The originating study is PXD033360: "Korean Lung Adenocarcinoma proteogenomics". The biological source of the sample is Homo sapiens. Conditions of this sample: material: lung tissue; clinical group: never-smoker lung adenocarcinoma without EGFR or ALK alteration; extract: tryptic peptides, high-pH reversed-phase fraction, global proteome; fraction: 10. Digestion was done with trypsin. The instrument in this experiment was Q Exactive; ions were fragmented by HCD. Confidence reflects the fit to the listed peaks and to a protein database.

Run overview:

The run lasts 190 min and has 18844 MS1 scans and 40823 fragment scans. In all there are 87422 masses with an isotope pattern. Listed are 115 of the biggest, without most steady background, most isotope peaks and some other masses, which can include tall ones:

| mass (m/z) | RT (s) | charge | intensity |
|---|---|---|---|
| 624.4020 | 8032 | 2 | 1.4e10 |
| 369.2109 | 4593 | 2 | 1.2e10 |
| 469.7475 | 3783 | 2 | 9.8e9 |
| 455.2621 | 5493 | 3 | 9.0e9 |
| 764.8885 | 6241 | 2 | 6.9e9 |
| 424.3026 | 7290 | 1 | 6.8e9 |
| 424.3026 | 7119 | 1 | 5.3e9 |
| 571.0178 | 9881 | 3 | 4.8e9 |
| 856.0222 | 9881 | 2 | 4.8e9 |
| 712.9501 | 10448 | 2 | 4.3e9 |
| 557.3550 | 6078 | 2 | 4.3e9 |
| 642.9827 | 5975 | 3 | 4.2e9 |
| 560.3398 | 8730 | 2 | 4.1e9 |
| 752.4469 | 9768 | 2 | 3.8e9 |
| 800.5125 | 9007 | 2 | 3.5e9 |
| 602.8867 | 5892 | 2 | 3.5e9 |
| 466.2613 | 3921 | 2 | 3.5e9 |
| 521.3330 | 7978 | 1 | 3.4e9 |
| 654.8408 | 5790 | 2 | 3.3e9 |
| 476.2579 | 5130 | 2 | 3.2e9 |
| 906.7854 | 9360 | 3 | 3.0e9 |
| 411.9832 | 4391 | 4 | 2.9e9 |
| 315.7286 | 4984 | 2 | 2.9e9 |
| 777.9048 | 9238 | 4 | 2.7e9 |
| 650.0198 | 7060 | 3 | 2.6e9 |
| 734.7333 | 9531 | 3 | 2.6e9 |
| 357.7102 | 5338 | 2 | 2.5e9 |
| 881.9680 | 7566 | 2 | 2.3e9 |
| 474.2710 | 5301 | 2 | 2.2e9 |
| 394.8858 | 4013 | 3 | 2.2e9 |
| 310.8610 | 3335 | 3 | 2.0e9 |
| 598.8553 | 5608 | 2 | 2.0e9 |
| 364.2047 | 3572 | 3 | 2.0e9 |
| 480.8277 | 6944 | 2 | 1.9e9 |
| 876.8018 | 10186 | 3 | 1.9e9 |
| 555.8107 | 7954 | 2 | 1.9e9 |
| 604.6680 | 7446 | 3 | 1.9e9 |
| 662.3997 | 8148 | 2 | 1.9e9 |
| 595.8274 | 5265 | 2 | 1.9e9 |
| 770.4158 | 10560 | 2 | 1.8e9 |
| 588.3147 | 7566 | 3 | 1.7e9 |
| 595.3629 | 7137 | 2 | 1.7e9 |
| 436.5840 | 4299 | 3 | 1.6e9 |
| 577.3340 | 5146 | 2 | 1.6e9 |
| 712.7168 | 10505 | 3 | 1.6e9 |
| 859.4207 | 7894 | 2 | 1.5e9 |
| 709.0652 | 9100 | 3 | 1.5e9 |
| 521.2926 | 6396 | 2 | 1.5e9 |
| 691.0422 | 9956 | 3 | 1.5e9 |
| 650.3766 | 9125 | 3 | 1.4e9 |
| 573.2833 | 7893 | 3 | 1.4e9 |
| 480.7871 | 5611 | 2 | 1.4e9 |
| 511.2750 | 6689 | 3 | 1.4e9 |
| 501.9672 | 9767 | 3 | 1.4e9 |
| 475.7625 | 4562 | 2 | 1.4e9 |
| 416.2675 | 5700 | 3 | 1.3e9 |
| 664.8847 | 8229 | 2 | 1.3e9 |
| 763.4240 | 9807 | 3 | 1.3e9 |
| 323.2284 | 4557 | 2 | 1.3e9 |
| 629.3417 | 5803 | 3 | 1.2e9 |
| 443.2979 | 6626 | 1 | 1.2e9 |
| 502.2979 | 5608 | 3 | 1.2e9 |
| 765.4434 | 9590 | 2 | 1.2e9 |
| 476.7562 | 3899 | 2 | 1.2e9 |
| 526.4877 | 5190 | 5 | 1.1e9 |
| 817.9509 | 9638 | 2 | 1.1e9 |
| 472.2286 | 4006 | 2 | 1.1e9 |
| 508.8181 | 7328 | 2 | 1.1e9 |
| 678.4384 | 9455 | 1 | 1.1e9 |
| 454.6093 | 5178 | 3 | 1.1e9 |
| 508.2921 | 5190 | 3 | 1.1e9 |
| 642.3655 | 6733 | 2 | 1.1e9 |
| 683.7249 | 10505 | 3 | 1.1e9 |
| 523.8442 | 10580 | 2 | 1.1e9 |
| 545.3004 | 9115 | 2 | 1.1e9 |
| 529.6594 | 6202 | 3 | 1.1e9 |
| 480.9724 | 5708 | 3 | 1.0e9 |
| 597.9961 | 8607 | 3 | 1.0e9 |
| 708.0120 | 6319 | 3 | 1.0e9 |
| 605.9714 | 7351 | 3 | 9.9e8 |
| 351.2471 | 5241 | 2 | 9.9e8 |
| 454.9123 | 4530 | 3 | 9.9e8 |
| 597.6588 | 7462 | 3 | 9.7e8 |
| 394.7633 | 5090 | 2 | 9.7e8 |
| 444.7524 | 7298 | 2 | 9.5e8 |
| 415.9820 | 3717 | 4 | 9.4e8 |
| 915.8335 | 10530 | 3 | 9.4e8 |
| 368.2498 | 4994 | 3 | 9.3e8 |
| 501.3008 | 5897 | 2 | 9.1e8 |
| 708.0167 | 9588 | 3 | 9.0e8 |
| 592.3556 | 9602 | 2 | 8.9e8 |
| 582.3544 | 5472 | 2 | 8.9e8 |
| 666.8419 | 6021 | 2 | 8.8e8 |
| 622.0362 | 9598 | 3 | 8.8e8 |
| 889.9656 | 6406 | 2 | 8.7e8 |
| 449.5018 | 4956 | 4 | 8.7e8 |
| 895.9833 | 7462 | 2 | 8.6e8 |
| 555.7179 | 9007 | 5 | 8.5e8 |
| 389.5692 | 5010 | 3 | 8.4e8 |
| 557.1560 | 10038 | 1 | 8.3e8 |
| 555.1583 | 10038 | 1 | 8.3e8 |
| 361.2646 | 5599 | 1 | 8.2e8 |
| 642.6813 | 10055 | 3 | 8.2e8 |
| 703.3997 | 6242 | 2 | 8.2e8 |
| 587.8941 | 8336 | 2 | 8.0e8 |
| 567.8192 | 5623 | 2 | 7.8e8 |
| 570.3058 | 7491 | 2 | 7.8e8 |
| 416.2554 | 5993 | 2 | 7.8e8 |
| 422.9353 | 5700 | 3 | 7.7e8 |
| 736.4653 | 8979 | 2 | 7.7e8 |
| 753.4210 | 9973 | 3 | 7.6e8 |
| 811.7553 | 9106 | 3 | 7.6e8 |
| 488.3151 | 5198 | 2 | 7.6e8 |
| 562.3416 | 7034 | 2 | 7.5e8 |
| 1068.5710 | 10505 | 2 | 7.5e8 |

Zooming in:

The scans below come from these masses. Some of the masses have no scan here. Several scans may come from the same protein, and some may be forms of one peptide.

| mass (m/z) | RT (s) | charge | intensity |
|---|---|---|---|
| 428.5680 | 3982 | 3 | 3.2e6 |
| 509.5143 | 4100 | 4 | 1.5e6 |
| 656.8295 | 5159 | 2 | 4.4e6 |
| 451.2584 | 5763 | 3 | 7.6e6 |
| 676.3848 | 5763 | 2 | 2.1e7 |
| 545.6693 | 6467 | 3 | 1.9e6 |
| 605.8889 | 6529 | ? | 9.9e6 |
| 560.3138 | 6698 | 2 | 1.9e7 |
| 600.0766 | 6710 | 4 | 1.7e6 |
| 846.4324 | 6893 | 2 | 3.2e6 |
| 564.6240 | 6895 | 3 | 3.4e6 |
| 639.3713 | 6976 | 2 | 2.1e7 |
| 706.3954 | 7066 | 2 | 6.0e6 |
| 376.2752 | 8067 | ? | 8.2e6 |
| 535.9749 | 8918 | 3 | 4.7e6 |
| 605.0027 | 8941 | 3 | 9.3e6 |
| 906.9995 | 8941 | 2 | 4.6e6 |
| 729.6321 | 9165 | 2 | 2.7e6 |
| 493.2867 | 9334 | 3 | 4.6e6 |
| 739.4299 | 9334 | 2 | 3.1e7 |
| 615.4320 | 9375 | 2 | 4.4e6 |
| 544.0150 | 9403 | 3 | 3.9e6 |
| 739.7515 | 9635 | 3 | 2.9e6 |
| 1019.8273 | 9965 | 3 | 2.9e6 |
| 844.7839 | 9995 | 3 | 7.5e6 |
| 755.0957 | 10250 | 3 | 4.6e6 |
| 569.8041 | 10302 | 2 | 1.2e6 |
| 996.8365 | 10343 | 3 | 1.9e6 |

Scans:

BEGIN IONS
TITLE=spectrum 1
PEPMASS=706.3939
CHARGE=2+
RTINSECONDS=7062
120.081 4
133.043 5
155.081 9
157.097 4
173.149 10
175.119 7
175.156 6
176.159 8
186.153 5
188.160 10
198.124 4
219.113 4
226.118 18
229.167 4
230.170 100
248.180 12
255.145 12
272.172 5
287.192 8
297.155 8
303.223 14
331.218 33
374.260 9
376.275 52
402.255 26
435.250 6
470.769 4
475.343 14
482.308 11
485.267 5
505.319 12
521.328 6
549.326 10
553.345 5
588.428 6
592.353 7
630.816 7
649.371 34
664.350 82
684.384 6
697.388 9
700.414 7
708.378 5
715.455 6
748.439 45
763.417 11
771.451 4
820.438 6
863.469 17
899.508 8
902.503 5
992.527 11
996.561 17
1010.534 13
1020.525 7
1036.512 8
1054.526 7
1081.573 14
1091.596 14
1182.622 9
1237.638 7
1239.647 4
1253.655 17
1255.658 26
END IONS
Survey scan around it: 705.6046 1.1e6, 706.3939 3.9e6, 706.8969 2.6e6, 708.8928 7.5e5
Hits:
  [+229.1629]-TAFDVGSEK[+229.1629] (confidence 99%)
Marked peaks: [(376.275, "y1 +K[+229.1629]"), (505.319, "y2 +E"), (592.353, "y3 +S"), (649.371, "y4 +G"), (748.439, "y5 +V"), (863.469, "y6 +D"), (1010.534, "y7 +F"), (1081.573, "y8 +A"), (331.218, "b1 +[+229.1629]-T"), (402.255, "b2 +A"), (549.326, "b3 +F"), (664.350, "b4 +D"), (763.417, "b5 +V"), (820.438, "b6 +G"), (1036.512, "b8 +SE"), (992.527, "y7-H2O"), (303.223, "a1"), (374.260, "a2"), (521.328, "a3"), (697.388, "parent-H2O^2+"), (157.097, "int(VG)"), (219.113, "int(AF)"), (120.081, "Imm-F"), (230.170, "tag ion")]

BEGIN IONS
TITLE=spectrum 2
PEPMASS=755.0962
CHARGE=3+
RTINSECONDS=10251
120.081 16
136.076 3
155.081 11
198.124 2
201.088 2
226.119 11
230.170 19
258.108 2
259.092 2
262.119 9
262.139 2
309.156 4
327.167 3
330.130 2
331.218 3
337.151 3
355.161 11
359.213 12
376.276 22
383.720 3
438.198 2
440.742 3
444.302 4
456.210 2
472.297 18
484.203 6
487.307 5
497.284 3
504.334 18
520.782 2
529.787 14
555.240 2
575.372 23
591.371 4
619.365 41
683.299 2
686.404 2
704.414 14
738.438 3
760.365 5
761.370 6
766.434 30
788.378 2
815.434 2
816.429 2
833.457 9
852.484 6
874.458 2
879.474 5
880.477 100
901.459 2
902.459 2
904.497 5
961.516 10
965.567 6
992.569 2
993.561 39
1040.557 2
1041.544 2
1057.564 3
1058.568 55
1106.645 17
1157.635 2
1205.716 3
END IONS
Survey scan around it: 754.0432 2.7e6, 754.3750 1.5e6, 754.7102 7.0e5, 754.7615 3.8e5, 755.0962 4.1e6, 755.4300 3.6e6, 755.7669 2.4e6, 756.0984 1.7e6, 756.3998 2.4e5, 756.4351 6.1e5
Hits:
  [+229.1629]-EIFFNILVPGAEEAQK[+229.1629] (confidence 99%)
Marked peaks: [(376.276, "y1 +K[+229.1629]"), (504.334, "y2 +Q"), (575.372, "y3 +A"), (704.414, "y4 +E"), (833.457, "y5 +E"), (904.497, "y6 +A"), (961.516, "y7 +G"), (1058.568, "y8 +P"), (529.787, "y8^2+"), (1157.635, "y9 +V"), (359.213, "b1 +[+229.1629]-E"), (472.297, "b2 +I"), (619.365, "b3 +F"), (766.434, "b4 +F"), (880.477, "b5 +N"), (993.561, "b6 +I"), (1106.645, "b7 +L"), (1205.716, "b8 +V"), (487.307, "y2-NH3"), (686.404, "y4-H2O"), (816.429, "y5-NH3"), (1040.557, "y8-H2O"), (1041.544, "y8-NH3"), (520.782, "y8-H2O^2+"), (331.218, "a1"), (444.302, "a2"), (591.371, "a3"), (738.438, "a4"), (852.484, "a5"), (965.567, "a6"), (155.081, "int(PG)"), (201.088, "int(AE)"), (226.119, "int(PGA)"), (258.108, "int(GAE)"), (259.092, "int(EE)"), (262.119, "int(FN)"), (330.130, "int(AEE)"), (355.161, "int(PGAE)"), (484.203, "int(PGAEE)"), (555.240, "int(PGAEEA)"), (120.081, "Imm-F"), (230.170, "tag ion")]

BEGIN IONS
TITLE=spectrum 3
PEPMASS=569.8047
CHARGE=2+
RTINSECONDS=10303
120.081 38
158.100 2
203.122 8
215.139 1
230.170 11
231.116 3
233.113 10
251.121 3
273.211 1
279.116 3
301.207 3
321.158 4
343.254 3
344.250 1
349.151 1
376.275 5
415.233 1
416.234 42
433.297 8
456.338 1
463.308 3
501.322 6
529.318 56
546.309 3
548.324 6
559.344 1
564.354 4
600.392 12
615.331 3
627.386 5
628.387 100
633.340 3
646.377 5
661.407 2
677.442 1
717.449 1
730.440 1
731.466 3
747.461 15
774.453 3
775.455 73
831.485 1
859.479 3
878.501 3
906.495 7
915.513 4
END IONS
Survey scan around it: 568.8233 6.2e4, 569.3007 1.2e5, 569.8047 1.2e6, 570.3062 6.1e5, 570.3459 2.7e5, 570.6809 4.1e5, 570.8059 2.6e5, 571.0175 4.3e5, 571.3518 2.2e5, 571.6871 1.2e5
Hits:
  [+229.1629]-ADLVFMVD (confidence 98%)
Marked peaks: [(233.113, "y2 +VD"), (301.207, "b1 +[+229.1629]-A"), (416.234, "b2 +D"), (529.318, "b3 +L"), (628.387, "b4 +V"), (775.455, "b5 +F"), (906.495, "b6 +M"), (273.211, "a1"), (501.322, "a3"), (600.392, "a4"), (747.461, "a5"), (878.501, "a6"), (203.122, "int(MV-CO)"), (231.116, "int(MV)"), (251.121, "int(FM-CO)"), (279.116, "int(FM)"), (120.081, "Imm-F"), (230.170, "tag ion")]

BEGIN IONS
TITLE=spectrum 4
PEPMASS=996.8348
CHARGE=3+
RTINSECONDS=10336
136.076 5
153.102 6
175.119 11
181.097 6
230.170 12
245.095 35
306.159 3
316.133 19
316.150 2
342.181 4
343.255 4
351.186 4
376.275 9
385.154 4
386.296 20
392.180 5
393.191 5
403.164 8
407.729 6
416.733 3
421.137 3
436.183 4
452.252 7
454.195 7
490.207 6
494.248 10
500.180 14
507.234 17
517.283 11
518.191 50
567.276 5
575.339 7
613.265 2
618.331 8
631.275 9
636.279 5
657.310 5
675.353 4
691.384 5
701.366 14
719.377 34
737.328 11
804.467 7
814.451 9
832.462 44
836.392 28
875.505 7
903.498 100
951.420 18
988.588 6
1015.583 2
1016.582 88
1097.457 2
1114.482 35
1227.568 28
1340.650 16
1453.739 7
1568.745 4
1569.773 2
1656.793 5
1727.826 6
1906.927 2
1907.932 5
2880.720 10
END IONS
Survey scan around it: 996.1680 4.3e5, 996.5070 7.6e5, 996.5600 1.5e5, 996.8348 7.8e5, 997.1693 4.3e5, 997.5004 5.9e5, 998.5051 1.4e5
Hits:
  [+229.1629]-GTETTLALPM[+15.9949]ASDLLLYDVTENSMR selected as M+2 (confidence 90%)
  [+229.1629]-GTETTLALP[+15.9949]MASDLLLYDVTENSMR selected as M+2 (confidence 10%)
The site of the modification is ambiguous.
Marked peaks (first sequence): [(175.119, "y1 +R"), (306.159, "y2 +M"), (393.191, "y3 +S"), (507.234, "y4 +N"), (636.279, "y5 +E"), (737.328, "y6 +T"), (836.392, "y7 +V"), (951.420, "y8 +D"), (1114.482, "y9 +Y"), (1227.568, "y10 +L"), (1340.650, "y11 +L"), (1453.739, "y12 +L"), (517.283, "b3 +[+229.1629]-GTE"), (618.331, "b4 +T"), (719.377, "b5 +T"), (832.462, "b6 +L"), (903.498, "b7 +A"), (1016.582, "b8 +L"), (490.207, "y4-NH3"), (1097.457, "y9-NH3"), (1906.927, "y17-CH4SO"), (701.366, "b5-H2O"), (814.451, "b6-H2O"), (691.384, "a5"), (804.467, "a6"), (875.505, "a7"), (988.588, "a8"), (245.095, "int(PM[+15.9949])"), (316.133, "int(PM[+15.9949]A)"), (316.150, "int(SDL)"), (392.180, "int(LYD)"), (403.164, "int(PM[+15.9949]AS)"), (421.137, "int(M[+15.9949]ASD)"), (518.191, "int(PM[+15.9949]ASD)"), (631.275, "int(PM[+15.9949]ASDL)"), (136.076, "Imm-Y"), (230.170, "tag ion"), (1907.932, "y17-CH4SO iso1")]

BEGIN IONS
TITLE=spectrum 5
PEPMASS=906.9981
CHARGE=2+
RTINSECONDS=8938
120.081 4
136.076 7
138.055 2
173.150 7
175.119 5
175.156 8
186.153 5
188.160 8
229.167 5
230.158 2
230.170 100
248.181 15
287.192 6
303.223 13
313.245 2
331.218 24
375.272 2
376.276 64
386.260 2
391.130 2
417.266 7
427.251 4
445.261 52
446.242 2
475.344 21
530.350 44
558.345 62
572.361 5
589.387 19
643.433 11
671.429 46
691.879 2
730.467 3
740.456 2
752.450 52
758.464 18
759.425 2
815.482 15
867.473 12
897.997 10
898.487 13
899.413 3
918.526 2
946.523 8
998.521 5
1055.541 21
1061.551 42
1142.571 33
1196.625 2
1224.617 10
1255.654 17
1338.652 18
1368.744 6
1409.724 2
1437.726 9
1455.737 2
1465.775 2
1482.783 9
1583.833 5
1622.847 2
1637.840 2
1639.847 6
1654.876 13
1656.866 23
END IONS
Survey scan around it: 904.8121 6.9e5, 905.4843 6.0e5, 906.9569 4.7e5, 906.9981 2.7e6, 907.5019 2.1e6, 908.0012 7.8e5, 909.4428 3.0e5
Hits:
  [+229.1629]-TNLLSGMDYNVK[+229.1629] (confidence 99%)
Marked peaks: [(376.276, "y1 +K[+229.1629]"), (475.344, "y2 +V"), (589.387, "y3 +N"), (752.450, "y4 +Y"), (867.473, "y5 +D"), (998.521, "y6 +M"), (1055.541, "y7 +G"), (1142.571, "y8 +S"), (1255.654, "y9 +L"), (1368.744, "y10 +L"), (1482.783, "y11 +N"), (331.218, "b1 +[+229.1629]-T"), (445.261, "b2 +N"), (558.345, "b3 +L"), (671.429, "b4 +L"), (758.464, "b5 +S"), (815.482, "b6 +G"), (946.523, "b7 +M"), (1061.551, "b8 +D"), (1224.617, "b9 +Y"), (1338.652, "b10 +N"), (1437.726, "b11 +V"), (572.361, "y3-NH3"), (427.251, "b2-H2O"), (740.456, "b5-H2O"), (303.223, "a1"), (417.266, "a2"), (530.350, "a3"), (643.433, "a4"), (730.467, "a5"), (918.526, "a7"), (1196.625, "a9"), (1409.724, "a11"), (897.997, "parent-H2O^2+"), (898.487, "parent-NH3^2+"), (391.130, "int(SGMD)"), (136.076, "Imm-Y"), (230.170, "tag ion")]

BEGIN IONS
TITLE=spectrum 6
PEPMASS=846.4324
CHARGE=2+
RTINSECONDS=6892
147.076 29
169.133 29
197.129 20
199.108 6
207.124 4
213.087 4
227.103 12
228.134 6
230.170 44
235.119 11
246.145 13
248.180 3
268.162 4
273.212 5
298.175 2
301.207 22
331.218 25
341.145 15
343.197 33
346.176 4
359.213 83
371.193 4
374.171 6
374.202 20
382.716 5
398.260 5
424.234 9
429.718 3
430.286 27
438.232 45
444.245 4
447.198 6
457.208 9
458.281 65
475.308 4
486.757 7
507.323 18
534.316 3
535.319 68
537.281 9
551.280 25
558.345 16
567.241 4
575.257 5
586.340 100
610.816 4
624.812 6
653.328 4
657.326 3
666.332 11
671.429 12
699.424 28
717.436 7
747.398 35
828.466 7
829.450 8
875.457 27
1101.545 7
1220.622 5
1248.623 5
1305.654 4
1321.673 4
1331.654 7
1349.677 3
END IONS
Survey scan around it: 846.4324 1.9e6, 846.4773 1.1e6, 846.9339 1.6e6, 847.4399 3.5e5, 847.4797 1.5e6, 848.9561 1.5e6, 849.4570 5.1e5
Hits:
  [+229.1629]-APHPDQPEFTPVQ (confidence 99%)
Marked peaks: [(147.076, "y1 +Q"), (246.145, "y2 +V"), (343.197, "y3 +P"), (444.245, "y4 +T"), (301.207, "b1 +[+229.1629]-A"), (398.260, "b2 +P"), (535.319, "b3 +H"), (747.398, "b5 +PD"), (875.457, "b6 +Q"), (438.232, "b6^2+"), (486.757, "b7^2+ +P"), (1101.545, "b8 +E"), (551.280, "b8^2+"), (1248.623, "b9 +F"), (624.812, "b9^2+"), (1349.677, "b10 +T"), (228.134, "y2-H2O"), (429.718, "b6-NH3^2+"), (1331.654, "b10-H2O"), (666.332, "b10-H2O^2+"), (273.212, "a1"), (507.323, "a3"), (1220.622, "a9"), (1321.673, "a10"), (298.175, "int(TPV)"), (341.145, "int(PDQ)"), (346.176, "int(FTP)"), (374.171, "int(PEF)"), (447.198, "int(PHPD)"), (567.241, "int(PDQPE)"), (575.257, "int(PHPDQ)"), (230.170, "tag ion")]

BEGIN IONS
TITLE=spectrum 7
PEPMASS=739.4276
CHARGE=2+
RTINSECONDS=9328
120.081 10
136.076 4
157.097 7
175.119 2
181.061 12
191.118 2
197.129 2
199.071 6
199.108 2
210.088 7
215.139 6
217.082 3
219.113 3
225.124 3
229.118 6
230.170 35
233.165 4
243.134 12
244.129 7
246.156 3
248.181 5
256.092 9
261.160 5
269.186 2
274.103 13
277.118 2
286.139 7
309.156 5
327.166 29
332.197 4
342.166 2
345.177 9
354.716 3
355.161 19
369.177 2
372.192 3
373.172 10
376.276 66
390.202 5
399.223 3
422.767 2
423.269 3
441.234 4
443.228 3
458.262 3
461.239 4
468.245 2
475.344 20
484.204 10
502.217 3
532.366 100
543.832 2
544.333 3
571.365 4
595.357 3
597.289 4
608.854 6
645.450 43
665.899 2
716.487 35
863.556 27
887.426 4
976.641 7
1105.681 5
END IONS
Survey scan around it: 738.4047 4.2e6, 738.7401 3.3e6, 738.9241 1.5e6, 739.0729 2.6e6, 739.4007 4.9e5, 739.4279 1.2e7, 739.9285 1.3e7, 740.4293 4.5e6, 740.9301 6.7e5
Hits:
  ESGVELFAIGVK[+229.1629] (confidence 99%)
Marked peaks: [(376.276, "y1 +K[+229.1629]"), (475.344, "y2 +V"), (532.366, "y3 +G"), (645.450, "y4 +I"), (716.487, "y5 +A"), (863.556, "y6 +F"), (976.641, "y7 +L"), (1105.681, "y8 +E"), (217.082, "b2 +ES"), (274.103, "b3 +G"), (373.172, "b4 +V"), (502.217, "b5 +E"), (665.899, "y11-H2O^2+"), (199.071, "b2-H2O"), (256.092, "b3-H2O"), (355.161, "b4-H2O"), (484.204, "b5-H2O"), (597.289, "b6-H2O"), (345.177, "a4"), (157.097, "int(GV)"), (191.118, "int(FA-CO)"), (215.139, "int(EL-CO)"), (219.113, "int(FA)"), (225.124, "int(EL-H2O)"), (229.118, "int(VE)"), (233.165, "int(LF-CO)"), (243.134, "int(EL)"), (244.129, "int(SGV)"), (261.160, "int(LF)"), (286.139, "int(GVE)"), (332.197, "int(LFA)"), (372.192, "int(ELF-H2O)"), (390.202, "int(ELF)"), (399.223, "int(GVEL)"), (461.239, "int(ELFA)"), (120.081, "Imm-F"), (230.170, "tag ion")]

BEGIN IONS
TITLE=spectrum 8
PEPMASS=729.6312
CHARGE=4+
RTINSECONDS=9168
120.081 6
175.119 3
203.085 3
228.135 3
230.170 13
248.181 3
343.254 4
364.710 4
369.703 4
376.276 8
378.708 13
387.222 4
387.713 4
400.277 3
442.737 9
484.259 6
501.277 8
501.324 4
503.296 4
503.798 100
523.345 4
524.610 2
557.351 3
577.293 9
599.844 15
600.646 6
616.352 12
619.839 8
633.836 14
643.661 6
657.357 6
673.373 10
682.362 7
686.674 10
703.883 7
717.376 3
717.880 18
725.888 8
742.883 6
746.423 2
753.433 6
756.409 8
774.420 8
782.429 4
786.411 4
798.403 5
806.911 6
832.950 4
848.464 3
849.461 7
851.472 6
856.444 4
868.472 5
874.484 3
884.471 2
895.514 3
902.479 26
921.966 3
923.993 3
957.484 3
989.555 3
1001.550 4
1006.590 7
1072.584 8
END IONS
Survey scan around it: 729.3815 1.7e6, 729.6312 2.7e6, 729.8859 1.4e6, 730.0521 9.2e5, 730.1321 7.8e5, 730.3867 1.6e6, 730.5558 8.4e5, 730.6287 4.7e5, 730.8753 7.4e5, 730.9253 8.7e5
Hits:
  [+229.1629]-IGTDGTQVAMVQFTDDPRTEFK[+229.1629] selected as M+1 (confidence 99%)
Marked peaks: [(376.276, "y1 +K[+229.1629]"), (523.345, "y2 +F"), (753.433, "y4 +TE"), (1006.590, "y6 +PR"), (503.798, "y6^2+"), (742.883, "y10^2+"), (806.911, "y11^2+ +Q"), (856.444, "y12^2+ +V"), (921.966, "y13^2+ +M"), (957.484, "y14^2+ +A"), (343.254, "b1 +[+229.1629]-I"), (400.277, "b2 +G"), (501.324, "b3 +T"), (616.352, "b4 +D"), (673.373, "b5 +G"), (774.420, "b6 +T"), (902.479, "b7 +Q"), (1001.550, "b8 +V"), (1072.584, "b9 +A"), (989.555, "y6-NH3"), (798.403, "y11-NH3^2+"), (756.409, "b6-H2O"), (884.471, "b7-H2O"), (746.423, "a6"), (874.484, "a7"), (203.085, "int(AM)"), (228.135, "int(QV)"), (120.081, "Imm-F"), (230.170, "tag ion")]

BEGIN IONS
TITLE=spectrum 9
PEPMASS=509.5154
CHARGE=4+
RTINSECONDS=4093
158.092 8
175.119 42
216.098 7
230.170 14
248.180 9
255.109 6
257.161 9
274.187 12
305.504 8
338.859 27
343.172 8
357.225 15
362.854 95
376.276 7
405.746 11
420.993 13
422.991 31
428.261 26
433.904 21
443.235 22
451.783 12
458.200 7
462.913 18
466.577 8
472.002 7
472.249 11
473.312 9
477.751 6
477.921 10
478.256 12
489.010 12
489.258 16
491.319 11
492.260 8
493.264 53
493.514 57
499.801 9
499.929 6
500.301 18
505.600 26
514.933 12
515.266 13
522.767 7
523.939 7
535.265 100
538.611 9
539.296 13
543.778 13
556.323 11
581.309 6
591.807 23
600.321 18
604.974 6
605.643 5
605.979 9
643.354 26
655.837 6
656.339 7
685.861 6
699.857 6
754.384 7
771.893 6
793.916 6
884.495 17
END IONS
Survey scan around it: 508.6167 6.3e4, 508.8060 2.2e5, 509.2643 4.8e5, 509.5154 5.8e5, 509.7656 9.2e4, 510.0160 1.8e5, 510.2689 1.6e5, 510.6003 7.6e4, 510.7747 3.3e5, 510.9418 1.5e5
Hits:
  [+229.1629]-GERGERGDLQSQAM[+15.9949]VR selected as M+1 (confidence 99%)
Marked peaks: [(175.119, "y1 +R"), (274.187, "y2 +V"), (492.260, "y4 +AM[+15.9949]"), (305.504, "b6^3+"), (543.778, "b8^2+ +GD"), (362.854, "b8^3+"), (600.321, "b9^2+ +L"), (443.235, "b10^3+ +Q"), (472.249, "b11^3+ +S"), (771.893, "b12^2+ +Q"), (514.933, "b12^3+"), (538.611, "b13^3+ +A"), (158.092, "y1-NH3"), (257.161, "y2-NH3"), (357.225, "y3-CH4SO"), (428.261, "y4-CH4SO"), (556.323, "y5-CH4SO"), (643.354, "y6-CH4SO"), (884.495, "y8-CH4SO"), (477.751, "b7-NH3^2+"), (535.265, "b8-NH3^2+"), (591.807, "b9-NH3^2+"), (655.837, "b10-NH3^2+"), (493.264, "parent-CH4SO^4+"), (343.172, "int(ERG)"), (458.200, "int(ERGD)"), (230.170, "tag ion"), (478.256, "b7-NH3^2+ iso1"), (493.514, "parent-CH4SO^4+ iso1"), (515.266, "b12^3+ iso1"), (656.339, "b10-NH3^2+ iso1")]

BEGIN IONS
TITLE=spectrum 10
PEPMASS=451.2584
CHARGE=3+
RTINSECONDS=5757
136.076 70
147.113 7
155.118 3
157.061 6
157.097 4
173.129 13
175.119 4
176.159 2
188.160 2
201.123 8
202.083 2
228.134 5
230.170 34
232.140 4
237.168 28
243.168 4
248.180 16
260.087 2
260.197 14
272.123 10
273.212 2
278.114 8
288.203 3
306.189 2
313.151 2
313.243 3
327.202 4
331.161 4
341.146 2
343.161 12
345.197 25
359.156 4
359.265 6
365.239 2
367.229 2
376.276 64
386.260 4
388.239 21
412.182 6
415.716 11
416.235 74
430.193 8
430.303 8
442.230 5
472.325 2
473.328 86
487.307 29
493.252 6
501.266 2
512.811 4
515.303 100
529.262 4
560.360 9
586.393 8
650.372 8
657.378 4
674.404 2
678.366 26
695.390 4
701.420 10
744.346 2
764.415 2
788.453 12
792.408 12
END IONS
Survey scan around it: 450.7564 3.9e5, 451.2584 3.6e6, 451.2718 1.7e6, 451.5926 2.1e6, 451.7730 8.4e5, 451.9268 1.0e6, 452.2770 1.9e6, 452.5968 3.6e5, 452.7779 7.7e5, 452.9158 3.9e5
Hits:
  [+229.1629]-DAVYNSPK[+229.1629] (confidence 99%)
Marked peaks: [(376.276, "y1 +K[+229.1629]"), (473.328, "y2 +P"), (237.168, "y2^2+"), (560.360, "y3 +S"), (674.404, "y4 +N"), (345.197, "b1 +[+229.1629]-D"), (416.235, "b2 +A"), (515.303, "b3 +V"), (678.366, "b4 +Y"), (792.408, "b5 +N"), (657.378, "y4-NH3"), (388.239, "a2"), (487.307, "a3"), (650.372, "a4"), (764.415, "a5"), (202.083, "int(NS)"), (278.114, "int(YN)"), (136.076, "Imm-Y"), (230.170, "tag ion")]

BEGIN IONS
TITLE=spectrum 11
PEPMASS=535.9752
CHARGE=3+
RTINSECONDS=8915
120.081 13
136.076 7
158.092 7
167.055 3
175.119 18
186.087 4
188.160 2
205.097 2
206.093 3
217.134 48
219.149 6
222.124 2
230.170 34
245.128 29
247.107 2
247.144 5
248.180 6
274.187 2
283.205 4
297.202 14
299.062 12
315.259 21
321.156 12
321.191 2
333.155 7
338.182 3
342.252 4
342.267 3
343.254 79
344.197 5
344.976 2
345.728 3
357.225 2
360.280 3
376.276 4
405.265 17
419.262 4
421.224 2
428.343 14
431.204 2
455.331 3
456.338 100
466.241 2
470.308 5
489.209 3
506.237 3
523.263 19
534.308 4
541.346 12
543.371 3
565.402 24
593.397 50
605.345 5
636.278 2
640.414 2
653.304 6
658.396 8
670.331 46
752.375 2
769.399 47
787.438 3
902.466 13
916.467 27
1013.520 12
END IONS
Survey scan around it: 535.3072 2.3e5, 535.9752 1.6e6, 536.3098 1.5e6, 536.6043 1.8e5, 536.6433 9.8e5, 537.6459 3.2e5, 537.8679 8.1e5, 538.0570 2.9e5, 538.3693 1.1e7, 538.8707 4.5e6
Hits:
  [+229.1629]-LLHPFVFGQYR (confidence 99%)
Marked peaks: [(175.119, "y1 +R"), (338.182, "y2 +Y"), (466.241, "y3 +Q"), (523.263, "y4 +G"), (670.331, "y5 +F"), (769.399, "y6 +V"), (916.467, "y7 +F"), (1013.520, "y8 +P"), (343.254, "b1 +[+229.1629]-L"), (456.338, "b2 +L"), (593.397, "b3 +H"), (297.202, "b3^2+"), (345.728, "b4^2+ +P"), (419.262, "b5^2+ +F"), (158.092, "y1-NH3"), (321.156, "y2-NH3"), (506.237, "y4-NH3"), (653.304, "y5-NH3"), (752.375, "y6-NH3"), (315.259, "a1"), (428.343, "a2"), (565.402, "a3"), (186.087, "int(GQ)"), (205.097, "int(FG)"), (217.134, "int(PF-CO)"), (219.149, "int(FV-CO)"), (245.128, "int(PF)"), (247.144, "int(FV)"), (333.155, "int(FGQ)"), (344.197, "int(PFV)"), (120.081, "Imm-F"), (136.076, "Imm-Y"), (230.170, "tag ion")]

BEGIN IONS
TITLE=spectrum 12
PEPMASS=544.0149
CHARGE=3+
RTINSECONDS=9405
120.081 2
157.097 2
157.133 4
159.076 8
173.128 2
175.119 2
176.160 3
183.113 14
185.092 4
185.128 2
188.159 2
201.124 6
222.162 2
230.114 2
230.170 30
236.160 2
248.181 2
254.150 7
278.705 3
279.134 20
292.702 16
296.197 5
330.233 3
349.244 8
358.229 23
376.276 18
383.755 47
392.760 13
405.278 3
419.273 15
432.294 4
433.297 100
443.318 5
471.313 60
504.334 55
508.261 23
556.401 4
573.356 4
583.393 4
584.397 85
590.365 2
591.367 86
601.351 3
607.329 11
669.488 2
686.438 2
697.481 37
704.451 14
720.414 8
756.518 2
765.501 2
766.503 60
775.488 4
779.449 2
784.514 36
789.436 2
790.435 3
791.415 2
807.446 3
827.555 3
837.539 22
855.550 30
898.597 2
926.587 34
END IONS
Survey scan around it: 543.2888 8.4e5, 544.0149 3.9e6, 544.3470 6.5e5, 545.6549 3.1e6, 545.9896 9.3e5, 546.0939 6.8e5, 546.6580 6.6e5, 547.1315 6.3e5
Hits:
  [+229.1629]-QLLLSAALSAGK[+229.1629] (confidence 99%)
Marked peaks: [(376.276, "y1 +K[+229.1629]"), (433.297, "y2 +G"), (504.334, "y3 +A"), (591.367, "y4 +S"), (704.451, "y5 +L"), (775.488, "y6 +A"), (358.229, "b1 +[+229.1629]-Q"), (471.313, "b2 +L"), (584.397, "b3 +L"), (697.481, "b4 +L"), (784.514, "b5 +S"), (855.550, "b6 +A"), (926.587, "b7 +A"), (573.356, "y4-H2O"), (686.438, "y5-H2O"), (766.503, "b5-H2O"), (837.539, "b6-H2O"), (330.233, "a1"), (443.318, "a2"), (556.401, "a3"), (669.488, "a4"), (756.518, "a5"), (827.555, "a6"), (898.597, "a7"), (157.133, "int(AL-CO)"), (159.076, "int(SA)"), (173.128, "int(LS-CO)"), (183.113, "int(LS-H2O)"), (185.128, "int(AL)"), (201.124, "int(LS)"), (230.114, "int(SAA)"), (230.170, "tag ion")]

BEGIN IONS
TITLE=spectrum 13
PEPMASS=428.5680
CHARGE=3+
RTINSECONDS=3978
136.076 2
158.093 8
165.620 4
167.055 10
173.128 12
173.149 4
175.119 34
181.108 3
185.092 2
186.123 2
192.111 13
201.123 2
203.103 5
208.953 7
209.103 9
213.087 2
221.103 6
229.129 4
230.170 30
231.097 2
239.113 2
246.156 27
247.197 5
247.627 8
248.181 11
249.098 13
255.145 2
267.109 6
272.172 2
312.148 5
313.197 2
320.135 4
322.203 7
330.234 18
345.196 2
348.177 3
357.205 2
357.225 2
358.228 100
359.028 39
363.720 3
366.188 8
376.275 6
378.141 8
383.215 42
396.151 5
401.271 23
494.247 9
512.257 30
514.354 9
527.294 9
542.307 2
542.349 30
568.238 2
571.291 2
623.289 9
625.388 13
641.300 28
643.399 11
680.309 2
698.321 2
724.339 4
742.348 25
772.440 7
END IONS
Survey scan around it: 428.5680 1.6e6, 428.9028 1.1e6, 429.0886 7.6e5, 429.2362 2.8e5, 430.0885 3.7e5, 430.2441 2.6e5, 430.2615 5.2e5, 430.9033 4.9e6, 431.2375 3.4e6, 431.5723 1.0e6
Hits:
  [+229.1629]-QALTEEHAR (confidence 99%)
Marked peaks: [(175.119, "y1 +R"), (246.156, "y2 +A"), (383.215, "y3 +H"), (192.111, "y3^2+"), (512.257, "y4 +E"), (641.300, "y5 +E"), (742.348, "y6 +T"), (358.228, "b1 +[+229.1629]-Q"), (542.349, "b3 +AL"), (643.399, "b4 +T"), (772.440, "b5 +E"), (158.093, "y1-NH3"), (229.129, "y2-NH3"), (366.188, "y3-NH3"), (494.247, "y4-H2O"), (247.627, "y4-H2O^2+"), (623.289, "y5-H2O"), (312.148, "y5-H2O^2+"), (724.339, "y6-H2O"), (625.388, "b4-H2O"), (330.234, "a1"), (401.271, "a2"), (514.354, "a3"), (181.108, "int(HA-CO)"), (203.103, "int(TE-CO)"), (209.103, "int(HA)"), (213.087, "int(TE-H2O)"), (231.097, "int(TE)"), (239.113, "int(EH-CO)"), (249.098, "int(EH-H2O)"), (267.109, "int(EH)"), (378.141, "int(EEH-H2O)"), (396.151, "int(EEH)"), (230.170, "tag ion")]

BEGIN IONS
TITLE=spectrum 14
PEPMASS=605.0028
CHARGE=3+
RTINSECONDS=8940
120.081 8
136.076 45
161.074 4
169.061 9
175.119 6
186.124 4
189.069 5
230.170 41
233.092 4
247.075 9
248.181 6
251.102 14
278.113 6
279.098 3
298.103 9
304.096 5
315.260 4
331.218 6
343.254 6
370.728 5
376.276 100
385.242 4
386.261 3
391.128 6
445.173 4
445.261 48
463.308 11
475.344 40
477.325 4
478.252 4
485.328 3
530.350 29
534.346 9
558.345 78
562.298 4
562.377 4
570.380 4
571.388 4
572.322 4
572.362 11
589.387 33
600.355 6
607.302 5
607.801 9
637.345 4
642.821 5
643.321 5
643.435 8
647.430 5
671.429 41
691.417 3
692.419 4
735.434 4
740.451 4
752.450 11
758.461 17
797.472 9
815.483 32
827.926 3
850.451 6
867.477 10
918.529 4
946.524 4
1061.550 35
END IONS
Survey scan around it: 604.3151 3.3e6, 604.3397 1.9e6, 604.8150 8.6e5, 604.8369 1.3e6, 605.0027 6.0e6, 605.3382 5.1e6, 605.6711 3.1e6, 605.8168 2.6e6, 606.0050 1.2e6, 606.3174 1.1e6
Same neutral mass as scan 5, in a different charge state and at about the same time. Recurring here: scan 5's b6, b7, b8, y1, y2, y3, y4 and y5.
Hits:
  [+229.1629]-TNLLSGMDYNVK[+229.1629] (confidence 99%)
Marked peaks: [(376.276, "y1 +K[+229.1629]"), (475.344, "y2 +V"), (589.387, "y3 +N"), (752.450, "y4 +Y"), (867.477, "y5 +D"), (331.218, "b1 +[+229.1629]-T"), (445.261, "b2 +N"), (558.345, "b3 +L"), (671.429, "b4 +L"), (758.461, "b5 +S"), (815.483, "b6 +G"), (946.524, "b7 +M"), (1061.550, "b8 +D"), (572.362, "y3-NH3"), (850.451, "y5-NH3"), (740.451, "b5-H2O"), (797.472, "b6-H2O"), (530.350, "a3"), (643.435, "a4"), (918.529, "a7"), (161.074, "int(GM-CO)"), (189.069, "int(GM)"), (247.075, "int(MD)"), (251.102, "int(DY-CO)"), (278.113, "int(YN)"), (279.098, "int(DY)"), (304.096, "int(GMD)"), (391.128, "int(SGMD)"), (136.076, "Imm-Y"), (230.170, "tag ion")]

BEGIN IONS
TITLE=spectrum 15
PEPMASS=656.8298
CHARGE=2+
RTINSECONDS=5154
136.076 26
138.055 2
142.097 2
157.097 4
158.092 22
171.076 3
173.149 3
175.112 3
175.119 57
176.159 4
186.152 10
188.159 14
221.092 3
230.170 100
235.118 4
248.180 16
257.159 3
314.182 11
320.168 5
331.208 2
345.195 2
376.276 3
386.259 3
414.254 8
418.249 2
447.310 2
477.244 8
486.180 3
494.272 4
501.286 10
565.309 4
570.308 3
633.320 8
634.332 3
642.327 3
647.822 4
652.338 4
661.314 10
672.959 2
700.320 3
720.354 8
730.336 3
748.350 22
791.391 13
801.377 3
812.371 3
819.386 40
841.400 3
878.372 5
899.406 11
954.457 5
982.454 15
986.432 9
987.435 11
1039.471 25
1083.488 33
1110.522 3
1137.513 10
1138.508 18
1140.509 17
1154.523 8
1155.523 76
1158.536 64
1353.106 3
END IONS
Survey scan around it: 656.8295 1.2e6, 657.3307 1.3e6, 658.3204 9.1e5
Hits:
  [+229.1629]-PSSC[+57.0215]SAYGVR (confidence 99%)
Marked peaks: [(175.119, "y1 +R"), (331.208, "y3 +GV"), (494.272, "y4 +Y"), (565.309, "y5 +A"), (652.338, "y6 +S"), (812.371, "y7 +C[+57.0215]"), (899.406, "y8 +S"), (986.432, "y9 +S"), (414.254, "b2 +[+229.1629]-PS"), (501.286, "b3 +S"), (661.314, "b4 +C[+57.0215]"), (748.350, "b5 +S"), (819.386, "b6 +A"), (982.454, "b7 +Y"), (1039.471, "b8 +G"), (158.092, "y1-NH3"), (257.159, "y2-NH3"), (314.182, "y3-NH3"), (477.244, "y4-NH3"), (634.332, "y6-H2O"), (730.336, "b5-H2O"), (801.377, "b6-H2O"), (386.259, "a2"), (633.320, "a4"), (720.354, "a5"), (791.391, "a6"), (954.457, "a7"), (647.822, "parent-H2O^2+"), (136.076, "Imm-Y"), (230.170, "tag ion"), (987.435, "y9 iso1")]

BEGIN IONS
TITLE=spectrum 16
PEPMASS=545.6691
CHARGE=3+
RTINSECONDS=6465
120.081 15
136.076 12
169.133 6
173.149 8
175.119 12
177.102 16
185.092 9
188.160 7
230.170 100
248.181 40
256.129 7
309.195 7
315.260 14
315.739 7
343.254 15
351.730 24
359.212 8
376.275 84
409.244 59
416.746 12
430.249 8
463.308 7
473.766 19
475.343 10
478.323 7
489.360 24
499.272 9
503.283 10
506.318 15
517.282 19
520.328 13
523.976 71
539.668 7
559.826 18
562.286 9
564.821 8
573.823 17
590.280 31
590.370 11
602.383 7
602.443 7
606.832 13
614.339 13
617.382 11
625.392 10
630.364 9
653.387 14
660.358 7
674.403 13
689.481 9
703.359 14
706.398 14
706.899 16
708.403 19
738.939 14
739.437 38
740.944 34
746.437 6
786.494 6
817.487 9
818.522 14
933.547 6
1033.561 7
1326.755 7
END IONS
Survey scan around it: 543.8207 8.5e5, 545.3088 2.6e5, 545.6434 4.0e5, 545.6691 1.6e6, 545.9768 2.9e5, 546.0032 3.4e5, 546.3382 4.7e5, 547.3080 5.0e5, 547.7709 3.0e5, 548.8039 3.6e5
Hits:
  [+229.1629]-K[+229.1629]DDESLIK[+229.1629] (confidence 99%)
Marked peaks: [(376.275, "y1 +K[+229.1629]"), (489.360, "y2 +I"), (602.443, "y3 +L"), (689.481, "y4 +S"), (818.522, "y5 +E"), (933.547, "y6 +D"), (351.730, "b2^2+ +[+229.1629]-K[+229.1629]D"), (817.487, "b3 +D"), (409.244, "b3^2+"), (473.766, "b4^2+ +E"), (1033.561, "b5 +S"), (517.282, "b5^2+"), (573.823, "b6^2+ +L"), (630.364, "b7^2+ +I"), (564.821, "b6-H2O^2+"), (539.668, "parent-H2O^3+"), (230.170, "tag ion")]

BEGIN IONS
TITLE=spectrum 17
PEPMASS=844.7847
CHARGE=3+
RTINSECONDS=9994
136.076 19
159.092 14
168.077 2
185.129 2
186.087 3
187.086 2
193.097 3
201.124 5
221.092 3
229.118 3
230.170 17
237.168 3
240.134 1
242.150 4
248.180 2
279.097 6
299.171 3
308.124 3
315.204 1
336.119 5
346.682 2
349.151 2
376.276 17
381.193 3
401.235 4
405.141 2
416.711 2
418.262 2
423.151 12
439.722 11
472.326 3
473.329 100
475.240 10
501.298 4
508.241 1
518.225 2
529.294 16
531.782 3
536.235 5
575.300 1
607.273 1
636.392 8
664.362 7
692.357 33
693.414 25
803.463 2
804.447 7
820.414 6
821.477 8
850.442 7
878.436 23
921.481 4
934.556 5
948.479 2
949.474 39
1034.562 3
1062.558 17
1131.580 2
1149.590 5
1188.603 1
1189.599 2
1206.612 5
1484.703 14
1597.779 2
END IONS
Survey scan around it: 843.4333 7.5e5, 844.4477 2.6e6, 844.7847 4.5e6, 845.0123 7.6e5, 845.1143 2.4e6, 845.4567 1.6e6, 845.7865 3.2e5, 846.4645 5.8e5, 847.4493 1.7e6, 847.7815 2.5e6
Hits:
  [+229.1629]-GNQYWALSGYDILQGYPK[+229.1629] selected as M+1 (confidence 99%)
Marked peaks: [(376.276, "y1 +K[+229.1629]"), (473.329, "y2 +P"), (237.168, "y2^2+"), (636.392, "y3 +Y"), (693.414, "y4 +G"), (821.477, "y5 +Q"), (934.556, "y6 +L"), (401.235, "b2 +[+229.1629]-GN"), (529.294, "b3 +Q"), (692.357, "b4 +Y"), (878.436, "b5 +W"), (949.474, "b6 +A"), (1062.558, "b7 +L"), (1149.590, "b8 +S"), (1206.612, "b9 +G"), (1484.703, "b11 +YD"), (1597.779, "b12 +I"), (804.447, "y5-NH3"), (1131.580, "b8-H2O"), (1188.603, "b9-H2O"), (501.298, "a3"), (664.362, "a4"), (850.442, "a5"), (921.481, "a6"), (1034.562, "a7"), (185.129, "int(AL)"), (186.087, "int(QG)"), (193.097, "int(GY-CO)"), (201.124, "int(LS)"), (221.092, "int(GY)"), (229.118, "int(DI)"), (242.150, "int(LQ)"), (279.097, "int(YD)"), (299.171, "int(LQG)"), (308.124, "int(SGY)"), (336.119, "int(GYD)"), (349.151, "int(QGY)"), (423.151, "int(SGYD)"), (136.076, "Imm-Y"), (159.092, "Imm-W"), (230.170, "tag ion"), (1189.599, "b9-H2O iso1")]

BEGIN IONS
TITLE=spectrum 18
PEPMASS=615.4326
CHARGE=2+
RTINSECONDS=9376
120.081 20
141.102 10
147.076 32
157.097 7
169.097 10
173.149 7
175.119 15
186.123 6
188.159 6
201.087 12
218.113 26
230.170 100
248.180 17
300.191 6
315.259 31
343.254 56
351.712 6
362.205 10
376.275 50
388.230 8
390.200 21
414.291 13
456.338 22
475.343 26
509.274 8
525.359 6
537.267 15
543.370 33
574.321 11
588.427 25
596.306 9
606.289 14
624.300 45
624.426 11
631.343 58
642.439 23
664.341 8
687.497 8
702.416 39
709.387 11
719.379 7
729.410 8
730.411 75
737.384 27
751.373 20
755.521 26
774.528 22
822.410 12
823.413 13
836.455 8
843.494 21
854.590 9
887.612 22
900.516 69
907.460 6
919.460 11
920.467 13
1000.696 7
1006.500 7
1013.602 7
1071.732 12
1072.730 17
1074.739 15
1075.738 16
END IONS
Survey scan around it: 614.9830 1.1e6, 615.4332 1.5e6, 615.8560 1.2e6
Hits:
  [+229.1629]-LLSVLVK[+229.1629] (confidence 90%)
  [+229.1629]-LLSVIVK[+229.1629] (confidence 10%)
Leucine and isoleucine cannot be told apart here.
Marked peaks (first sequence): [(376.275, "y1 +K[+229.1629]"), (475.343, "y2 +V"), (588.427, "y3 +L"), (687.497, "y4 +V"), (774.528, "y5 +S"), (887.612, "y6 +L"), (343.254, "b1 +[+229.1629]-L"), (456.338, "b2 +L"), (543.370, "b3 +S"), (642.439, "b4 +V"), (755.521, "b5 +L"), (854.590, "b6 +V"), (525.359, "b3-H2O"), (624.426, "b4-H2O"), (315.259, "a1"), (300.191, "int(LSV)"), (230.170, "tag ion")]

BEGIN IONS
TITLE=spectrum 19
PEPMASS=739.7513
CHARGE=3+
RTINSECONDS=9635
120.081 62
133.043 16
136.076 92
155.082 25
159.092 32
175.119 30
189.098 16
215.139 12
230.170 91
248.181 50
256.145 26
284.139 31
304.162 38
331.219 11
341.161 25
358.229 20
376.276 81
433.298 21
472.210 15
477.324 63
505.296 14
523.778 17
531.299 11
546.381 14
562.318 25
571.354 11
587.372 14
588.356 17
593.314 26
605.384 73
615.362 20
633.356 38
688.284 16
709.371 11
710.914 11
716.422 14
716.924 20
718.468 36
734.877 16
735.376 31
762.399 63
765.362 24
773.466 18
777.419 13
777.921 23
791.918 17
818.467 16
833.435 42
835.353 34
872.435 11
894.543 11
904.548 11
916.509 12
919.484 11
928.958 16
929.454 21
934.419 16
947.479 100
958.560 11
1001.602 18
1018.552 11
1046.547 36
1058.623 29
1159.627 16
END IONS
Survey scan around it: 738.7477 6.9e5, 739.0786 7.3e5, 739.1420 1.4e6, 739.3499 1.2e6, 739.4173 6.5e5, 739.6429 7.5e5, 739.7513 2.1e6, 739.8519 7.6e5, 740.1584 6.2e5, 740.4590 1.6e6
Hits:
  [+229.1629]-QFGAQ[+0.9840]ANVIGPWIQTK[+229.1629] (confidence 99%)
Marked peaks: [(376.276, "y1 +K[+229.1629]"), (477.324, "y2 +T"), (605.384, "y3 +Q"), (718.468, "y4 +I"), (904.548, "y5 +W"), (1001.602, "y6 +P"), (1058.623, "y7 +G"), (358.229, "b1 +[+229.1629]-Q"), (505.296, "b2 +F"), (562.318, "b3 +G"), (633.356, "b4 +A"), (762.399, "b5 +Q[+0.9840]"), (833.435, "b6 +A"), (947.479, "b7 +N"), (1046.547, "b8 +V"), (1159.627, "b9 +I"), (587.372, "y3-H2O"), (588.356, "y3-NH3"), (919.484, "a7"), (1018.552, "a8"), (155.082, "int(GP)"), (256.145, "int(PW-CO)"), (284.139, "int(PW)"), (341.161, "int(GPW)"), (120.081, "Imm-F"), (159.092, "Imm-W"), (230.170, "tag ion")]

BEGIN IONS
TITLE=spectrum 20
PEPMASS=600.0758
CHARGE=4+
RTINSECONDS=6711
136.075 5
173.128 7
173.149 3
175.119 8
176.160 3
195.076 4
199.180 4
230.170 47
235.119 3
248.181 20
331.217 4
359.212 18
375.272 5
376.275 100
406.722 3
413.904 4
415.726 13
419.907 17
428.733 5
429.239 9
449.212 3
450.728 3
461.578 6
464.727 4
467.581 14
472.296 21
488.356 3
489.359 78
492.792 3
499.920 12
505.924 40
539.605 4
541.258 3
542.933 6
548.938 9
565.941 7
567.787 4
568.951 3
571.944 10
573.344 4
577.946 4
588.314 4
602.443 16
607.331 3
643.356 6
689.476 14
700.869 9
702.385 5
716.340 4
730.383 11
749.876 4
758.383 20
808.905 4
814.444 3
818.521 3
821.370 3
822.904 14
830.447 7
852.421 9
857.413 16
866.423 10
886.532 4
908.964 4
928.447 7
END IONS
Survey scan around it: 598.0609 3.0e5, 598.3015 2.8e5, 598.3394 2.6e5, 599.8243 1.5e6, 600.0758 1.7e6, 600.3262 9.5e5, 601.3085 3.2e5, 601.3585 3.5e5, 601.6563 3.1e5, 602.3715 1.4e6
Hits:
  [+229.1629]-ELQEM[+15.9949]DK[+229.1629]DDESLIK[+229.1629] selected as M+1 (confidence 85%)
  [+229.1629]-ELQ[+0.9840]EM[+15.9949]DK[+229.1629]DDESLIK[+229.1629] (confidence 10%)
Deamidation and a 13C precursor both add about 1 Da.
Marked peaks (first sequence): [(376.275, "y1 +K[+229.1629]"), (489.359, "y2 +I"), (602.443, "y3 +L"), (689.476, "y4 +S"), (818.521, "y5 +E"), (359.212, "b1 +[+229.1629]-E"), (472.296, "b2 +L"), (331.217, "a1"), (588.314, "int(DK[+229.1629]D)"), (230.170, "tag ion")]

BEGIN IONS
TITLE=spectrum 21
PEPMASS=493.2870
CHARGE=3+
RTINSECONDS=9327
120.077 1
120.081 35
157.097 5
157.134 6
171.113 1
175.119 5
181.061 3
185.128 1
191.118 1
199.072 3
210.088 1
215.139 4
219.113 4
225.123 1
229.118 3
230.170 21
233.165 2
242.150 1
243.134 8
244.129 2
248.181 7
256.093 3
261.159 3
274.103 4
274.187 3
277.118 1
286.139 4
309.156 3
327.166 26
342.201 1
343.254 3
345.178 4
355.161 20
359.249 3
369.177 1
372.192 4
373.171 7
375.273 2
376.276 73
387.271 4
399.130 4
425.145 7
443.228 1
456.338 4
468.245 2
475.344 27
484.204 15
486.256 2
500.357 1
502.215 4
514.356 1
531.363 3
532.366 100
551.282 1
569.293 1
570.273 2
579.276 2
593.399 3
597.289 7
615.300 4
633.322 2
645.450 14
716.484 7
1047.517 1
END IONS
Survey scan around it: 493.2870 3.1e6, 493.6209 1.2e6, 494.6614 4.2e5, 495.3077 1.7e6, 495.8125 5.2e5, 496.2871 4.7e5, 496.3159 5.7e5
Same neutral mass as scan 7, in a different charge state and at about the same time. Recurring here: that scan's b3, b4, b5, y1, y2, y3, y4 and y5.
Hits:
  ESGVELFAIGVK[+229.1629] (confidence 99%)
Marked peaks: [(376.276, "y1 +K[+229.1629]"), (475.344, "y2 +V"), (532.366, "y3 +G"), (645.450, "y4 +I"), (716.484, "y5 +A"), (274.103, "b3 +ESG"), (373.171, "b4 +V"), (502.215, "b5 +E"), (615.300, "b6 +L"), (359.249, "y1-NH3"), (514.356, "y3-H2O"), (199.072, "b2-H2O"), (256.093, "b3-H2O"), (355.161, "b4-H2O"), (484.204, "b5-H2O"), (597.289, "b6-H2O"), (345.178, "a4"), (157.097, "int(GV)"), (157.134, "int(AI-CO)"), (171.113, "int(IG)"), (185.128, "int(AI)"), (191.118, "int(FA-CO)"), (215.139, "int(EL-CO)"), (219.113, "int(FA)"), (225.123, "int(EL-H2O)"), (229.118, "int(VE)"), (233.165, "int(LF-CO)"), (242.150, "int(AIG)"), (243.134, "int(EL)"), (244.129, "int(SGV)"), (261.159, "int(LF)"), (286.139, "int(GVE)"), (342.201, "int(VEL)"), (120.081, "Imm-F"), (230.170, "tag ion")]

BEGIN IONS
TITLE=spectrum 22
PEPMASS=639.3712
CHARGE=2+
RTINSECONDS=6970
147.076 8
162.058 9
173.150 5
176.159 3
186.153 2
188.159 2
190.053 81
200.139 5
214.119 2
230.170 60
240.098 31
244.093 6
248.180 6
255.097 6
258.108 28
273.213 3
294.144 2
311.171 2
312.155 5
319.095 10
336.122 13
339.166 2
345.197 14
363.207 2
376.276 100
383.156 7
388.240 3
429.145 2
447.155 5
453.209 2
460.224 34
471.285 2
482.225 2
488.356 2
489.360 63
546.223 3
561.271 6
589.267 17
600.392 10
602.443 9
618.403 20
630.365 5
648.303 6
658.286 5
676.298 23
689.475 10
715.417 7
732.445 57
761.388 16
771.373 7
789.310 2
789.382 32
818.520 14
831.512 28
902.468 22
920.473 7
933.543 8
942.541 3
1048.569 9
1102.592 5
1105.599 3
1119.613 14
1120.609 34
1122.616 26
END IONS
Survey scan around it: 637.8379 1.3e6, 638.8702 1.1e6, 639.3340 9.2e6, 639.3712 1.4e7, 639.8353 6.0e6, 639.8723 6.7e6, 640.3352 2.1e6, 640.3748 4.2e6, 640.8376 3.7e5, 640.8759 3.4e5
Compared with scan 16, this peptide measures about 357.26 Da lighter. The peaks in common include scan 16's y1, y2, y3, y4, y5 and y6. Moved by the same mass: that scan's b3 to 460.224 (b2 here), b5 to 676.298 (b4 here).
Hits:
  [+229.1629]-DDESLIK[+229.1629] (confidence 99%)
Marked peaks: [(376.276, "y1 +K[+229.1629]"), (489.360, "y2 +I"), (602.443, "y3 +L"), (689.475, "y4 +S"), (818.520, "y5 +E"), (933.543, "y6 +D"), (345.197, "b1 +[+229.1629]-D"), (460.224, "b2 +D"), (589.267, "b3 +E"), (676.298, "b4 +S"), (789.382, "b5 +L"), (902.468, "b6 +I"), (658.286, "b4-H2O"), (771.373, "b5-H2O"), (561.271, "a3"), (648.303, "a4"), (761.388, "a5"), (630.365, "parent-H2O^2+"), (230.170, "tag ion")]

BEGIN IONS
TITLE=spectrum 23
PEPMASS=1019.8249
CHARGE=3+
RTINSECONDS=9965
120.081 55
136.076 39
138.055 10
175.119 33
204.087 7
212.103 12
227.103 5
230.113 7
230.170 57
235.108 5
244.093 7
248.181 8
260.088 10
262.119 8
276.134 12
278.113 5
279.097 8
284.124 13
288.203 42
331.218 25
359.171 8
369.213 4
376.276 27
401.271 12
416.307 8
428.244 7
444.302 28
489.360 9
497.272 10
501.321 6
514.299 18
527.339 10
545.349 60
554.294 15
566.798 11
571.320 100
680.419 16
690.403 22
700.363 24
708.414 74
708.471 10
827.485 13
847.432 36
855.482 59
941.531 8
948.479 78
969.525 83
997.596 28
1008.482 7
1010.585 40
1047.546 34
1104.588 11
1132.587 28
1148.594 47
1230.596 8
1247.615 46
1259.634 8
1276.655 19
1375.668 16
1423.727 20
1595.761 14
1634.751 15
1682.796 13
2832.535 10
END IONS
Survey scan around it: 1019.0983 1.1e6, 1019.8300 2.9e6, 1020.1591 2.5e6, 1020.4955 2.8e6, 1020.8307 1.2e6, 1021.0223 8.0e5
Hits:
  [+229.1629]-TLTYFNYDQSGDFQTVTFEGPEIR (confidence 99%)
Marked peaks: [(175.119, "y1 +R"), (288.203, "y2 +I"), (514.299, "y4 +PE"), (571.320, "y5 +G"), (700.363, "y6 +E"), (847.432, "y7 +F"), (948.479, "y8 +T"), (1047.546, "y9 +V"), (1148.594, "y10 +T"), (1276.655, "y11 +Q"), (1423.727, "y12 +F"), (1595.761, "y14 +GD"), (1682.796, "y15 +S"), (331.218, "b1 +[+229.1629]-T"), (444.302, "b2 +L"), (545.349, "b3 +T"), (708.414, "b4 +Y"), (855.482, "b5 +F"), (969.525, "b6 +N"), (1132.587, "b7 +Y"), (1247.615, "b8 +D"), (1375.668, "b9 +Q"), (1634.751, "b12 +SGD"), (497.272, "y4-NH3"), (554.294, "y5-NH3"), (1259.634, "y11-NH3"), (527.339, "b3-H2O"), (690.403, "b4-H2O"), (1230.596, "b8-NH3"), (416.307, "a2"), (680.419, "a4"), (827.485, "a5"), (941.531, "a6"), (1104.588, "a7"), (212.103, "int(QT-H2O)"), (227.103, "int(PE)"), (230.113, "int(QT)"), (244.093, "int(DQ)"), (260.088, "int(SGD)"), (262.119, "int(FN)"), (276.134, "int(FQ)"), (278.113, "int(NY)"), (279.097, "int(YD)"), (284.124, "int(EGP)"), (120.081, "Imm-F"), (136.076, "Imm-Y"), (230.170, "tag ion")]

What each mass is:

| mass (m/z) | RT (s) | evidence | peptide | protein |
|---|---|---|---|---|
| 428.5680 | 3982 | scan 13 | [+229.1629]-QALTEEHAR | ACTN1 |
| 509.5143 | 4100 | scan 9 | [+229.1629]-GERGERGDLQSQAM[+15.9949]VR selected as M+1 | COL14A1 |
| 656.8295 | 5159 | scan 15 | [+229.1629]-PSSC[+57.0215]SAYGVR | COL14A1 |
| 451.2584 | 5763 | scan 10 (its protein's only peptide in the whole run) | [+229.1629]-DAVYNSPK[+229.1629] | OLFML1 (rests on one peptide) |
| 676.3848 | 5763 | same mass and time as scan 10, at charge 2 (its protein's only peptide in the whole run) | [+229.1629]-DAVYNSPK[+229.1629] | OLFML1 (rests on one peptide) |
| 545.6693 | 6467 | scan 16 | [+229.1629]-K[+229.1629]DDESLIK[+229.1629] | ARHGDIB |
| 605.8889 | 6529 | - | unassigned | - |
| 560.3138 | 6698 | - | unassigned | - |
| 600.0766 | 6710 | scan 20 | [+229.1629]-ELQEM[+15.9949]DK[+229.1629]DDESLIK[+229.1629] selected as M+1 | ARHGDIB |
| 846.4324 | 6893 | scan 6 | [+229.1629]-APHPDQPEFTPVQ | COL14A1 |
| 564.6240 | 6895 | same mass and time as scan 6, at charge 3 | [+229.1629]-APHPDQPEFTPVQ | COL14A1 |
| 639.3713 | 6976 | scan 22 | [+229.1629]-DDESLIK[+229.1629] | ARHGDIB |
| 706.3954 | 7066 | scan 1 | [+229.1629]-TAFDVGSEK[+229.1629] | COL14A1 |
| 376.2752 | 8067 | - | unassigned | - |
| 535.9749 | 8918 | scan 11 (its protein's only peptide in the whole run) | [+229.1629]-LLHPFVFGQYR | DENND10 (or a close relative) (rests on one peptide) |
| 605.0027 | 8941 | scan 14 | [+229.1629]-TNLLSGMDYNVK[+229.1629] | COL14A1 |
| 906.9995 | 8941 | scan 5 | [+229.1629]-TNLLSGMDYNVK[+229.1629] | COL14A1 |
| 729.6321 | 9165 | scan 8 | [+229.1629]-IGTDGTQVAMVQFTDDPRTEFK[+229.1629] selected as M+1 | COL14A1 |
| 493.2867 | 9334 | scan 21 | ESGVELFAIGVK[+229.1629] | COL14A1 |
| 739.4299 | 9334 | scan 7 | ESGVELFAIGVK[+229.1629] | COL14A1 |
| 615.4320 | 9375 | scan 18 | [+229.1629]-LLSVLVK[+229.1629] | CYP20A1 (or a close relative) |
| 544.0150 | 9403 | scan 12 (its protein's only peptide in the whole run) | [+229.1629]-QLLLSAALSAGK[+229.1629] | CHI3L1 (rests on one peptide) |
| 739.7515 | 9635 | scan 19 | [+229.1629]-QFGAQ[+0.9840]ANVIGPWIQTK[+229.1629] | ACTN1 |
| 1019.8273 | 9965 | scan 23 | [+229.1629]-TLTYFNYDQSGDFQTVTFEGPEIR | COL14A1 |
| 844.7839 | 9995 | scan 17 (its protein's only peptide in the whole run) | [+229.1629]-GNQYWALSGYDILQGYPK[+229.1629] selected as M+1 | MMP8 (rests on one peptide) |
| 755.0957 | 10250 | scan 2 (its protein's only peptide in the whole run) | [+229.1629]-EIFFNILVPGAEEAQK[+229.1629] | OS9 (rests on one peptide) |
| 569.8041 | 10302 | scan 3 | [+229.1629]-ADLVFMVD | COL14A1 |
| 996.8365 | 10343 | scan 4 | [+229.1629]-GTETTLALPM[+15.9949]ASDLLLYDVTENSMR selected as M+2 (site uncertain) | COL14A1 |

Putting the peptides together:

- Scans 1, 3, 4, 5, 6, 7, 8, 9, 14, 15, 21 and 23: 10 peptides of Collagen alpha-1(XIV) chain (COL14A1, Q05707). These scans cover residues 186-194, 284-295, 436-460, 887-898, 1031-1038, 1065-1086, 1327-1350, 1602-1617 and 1761-1783 of its 1796 residues.
- Scans 13 and 19: 2 peptides of Alpha-actinin-1 (ACTN1, P12814). These scans cover residues 616-624 and 634-649 of its 892 residues.
- Scans 16, 20 and 22: 3 peptides of Rho GDP-dissociation inhibitor 2 (ARHGDIB, P52566). These scans cover residues 34-47 of its 201 residues.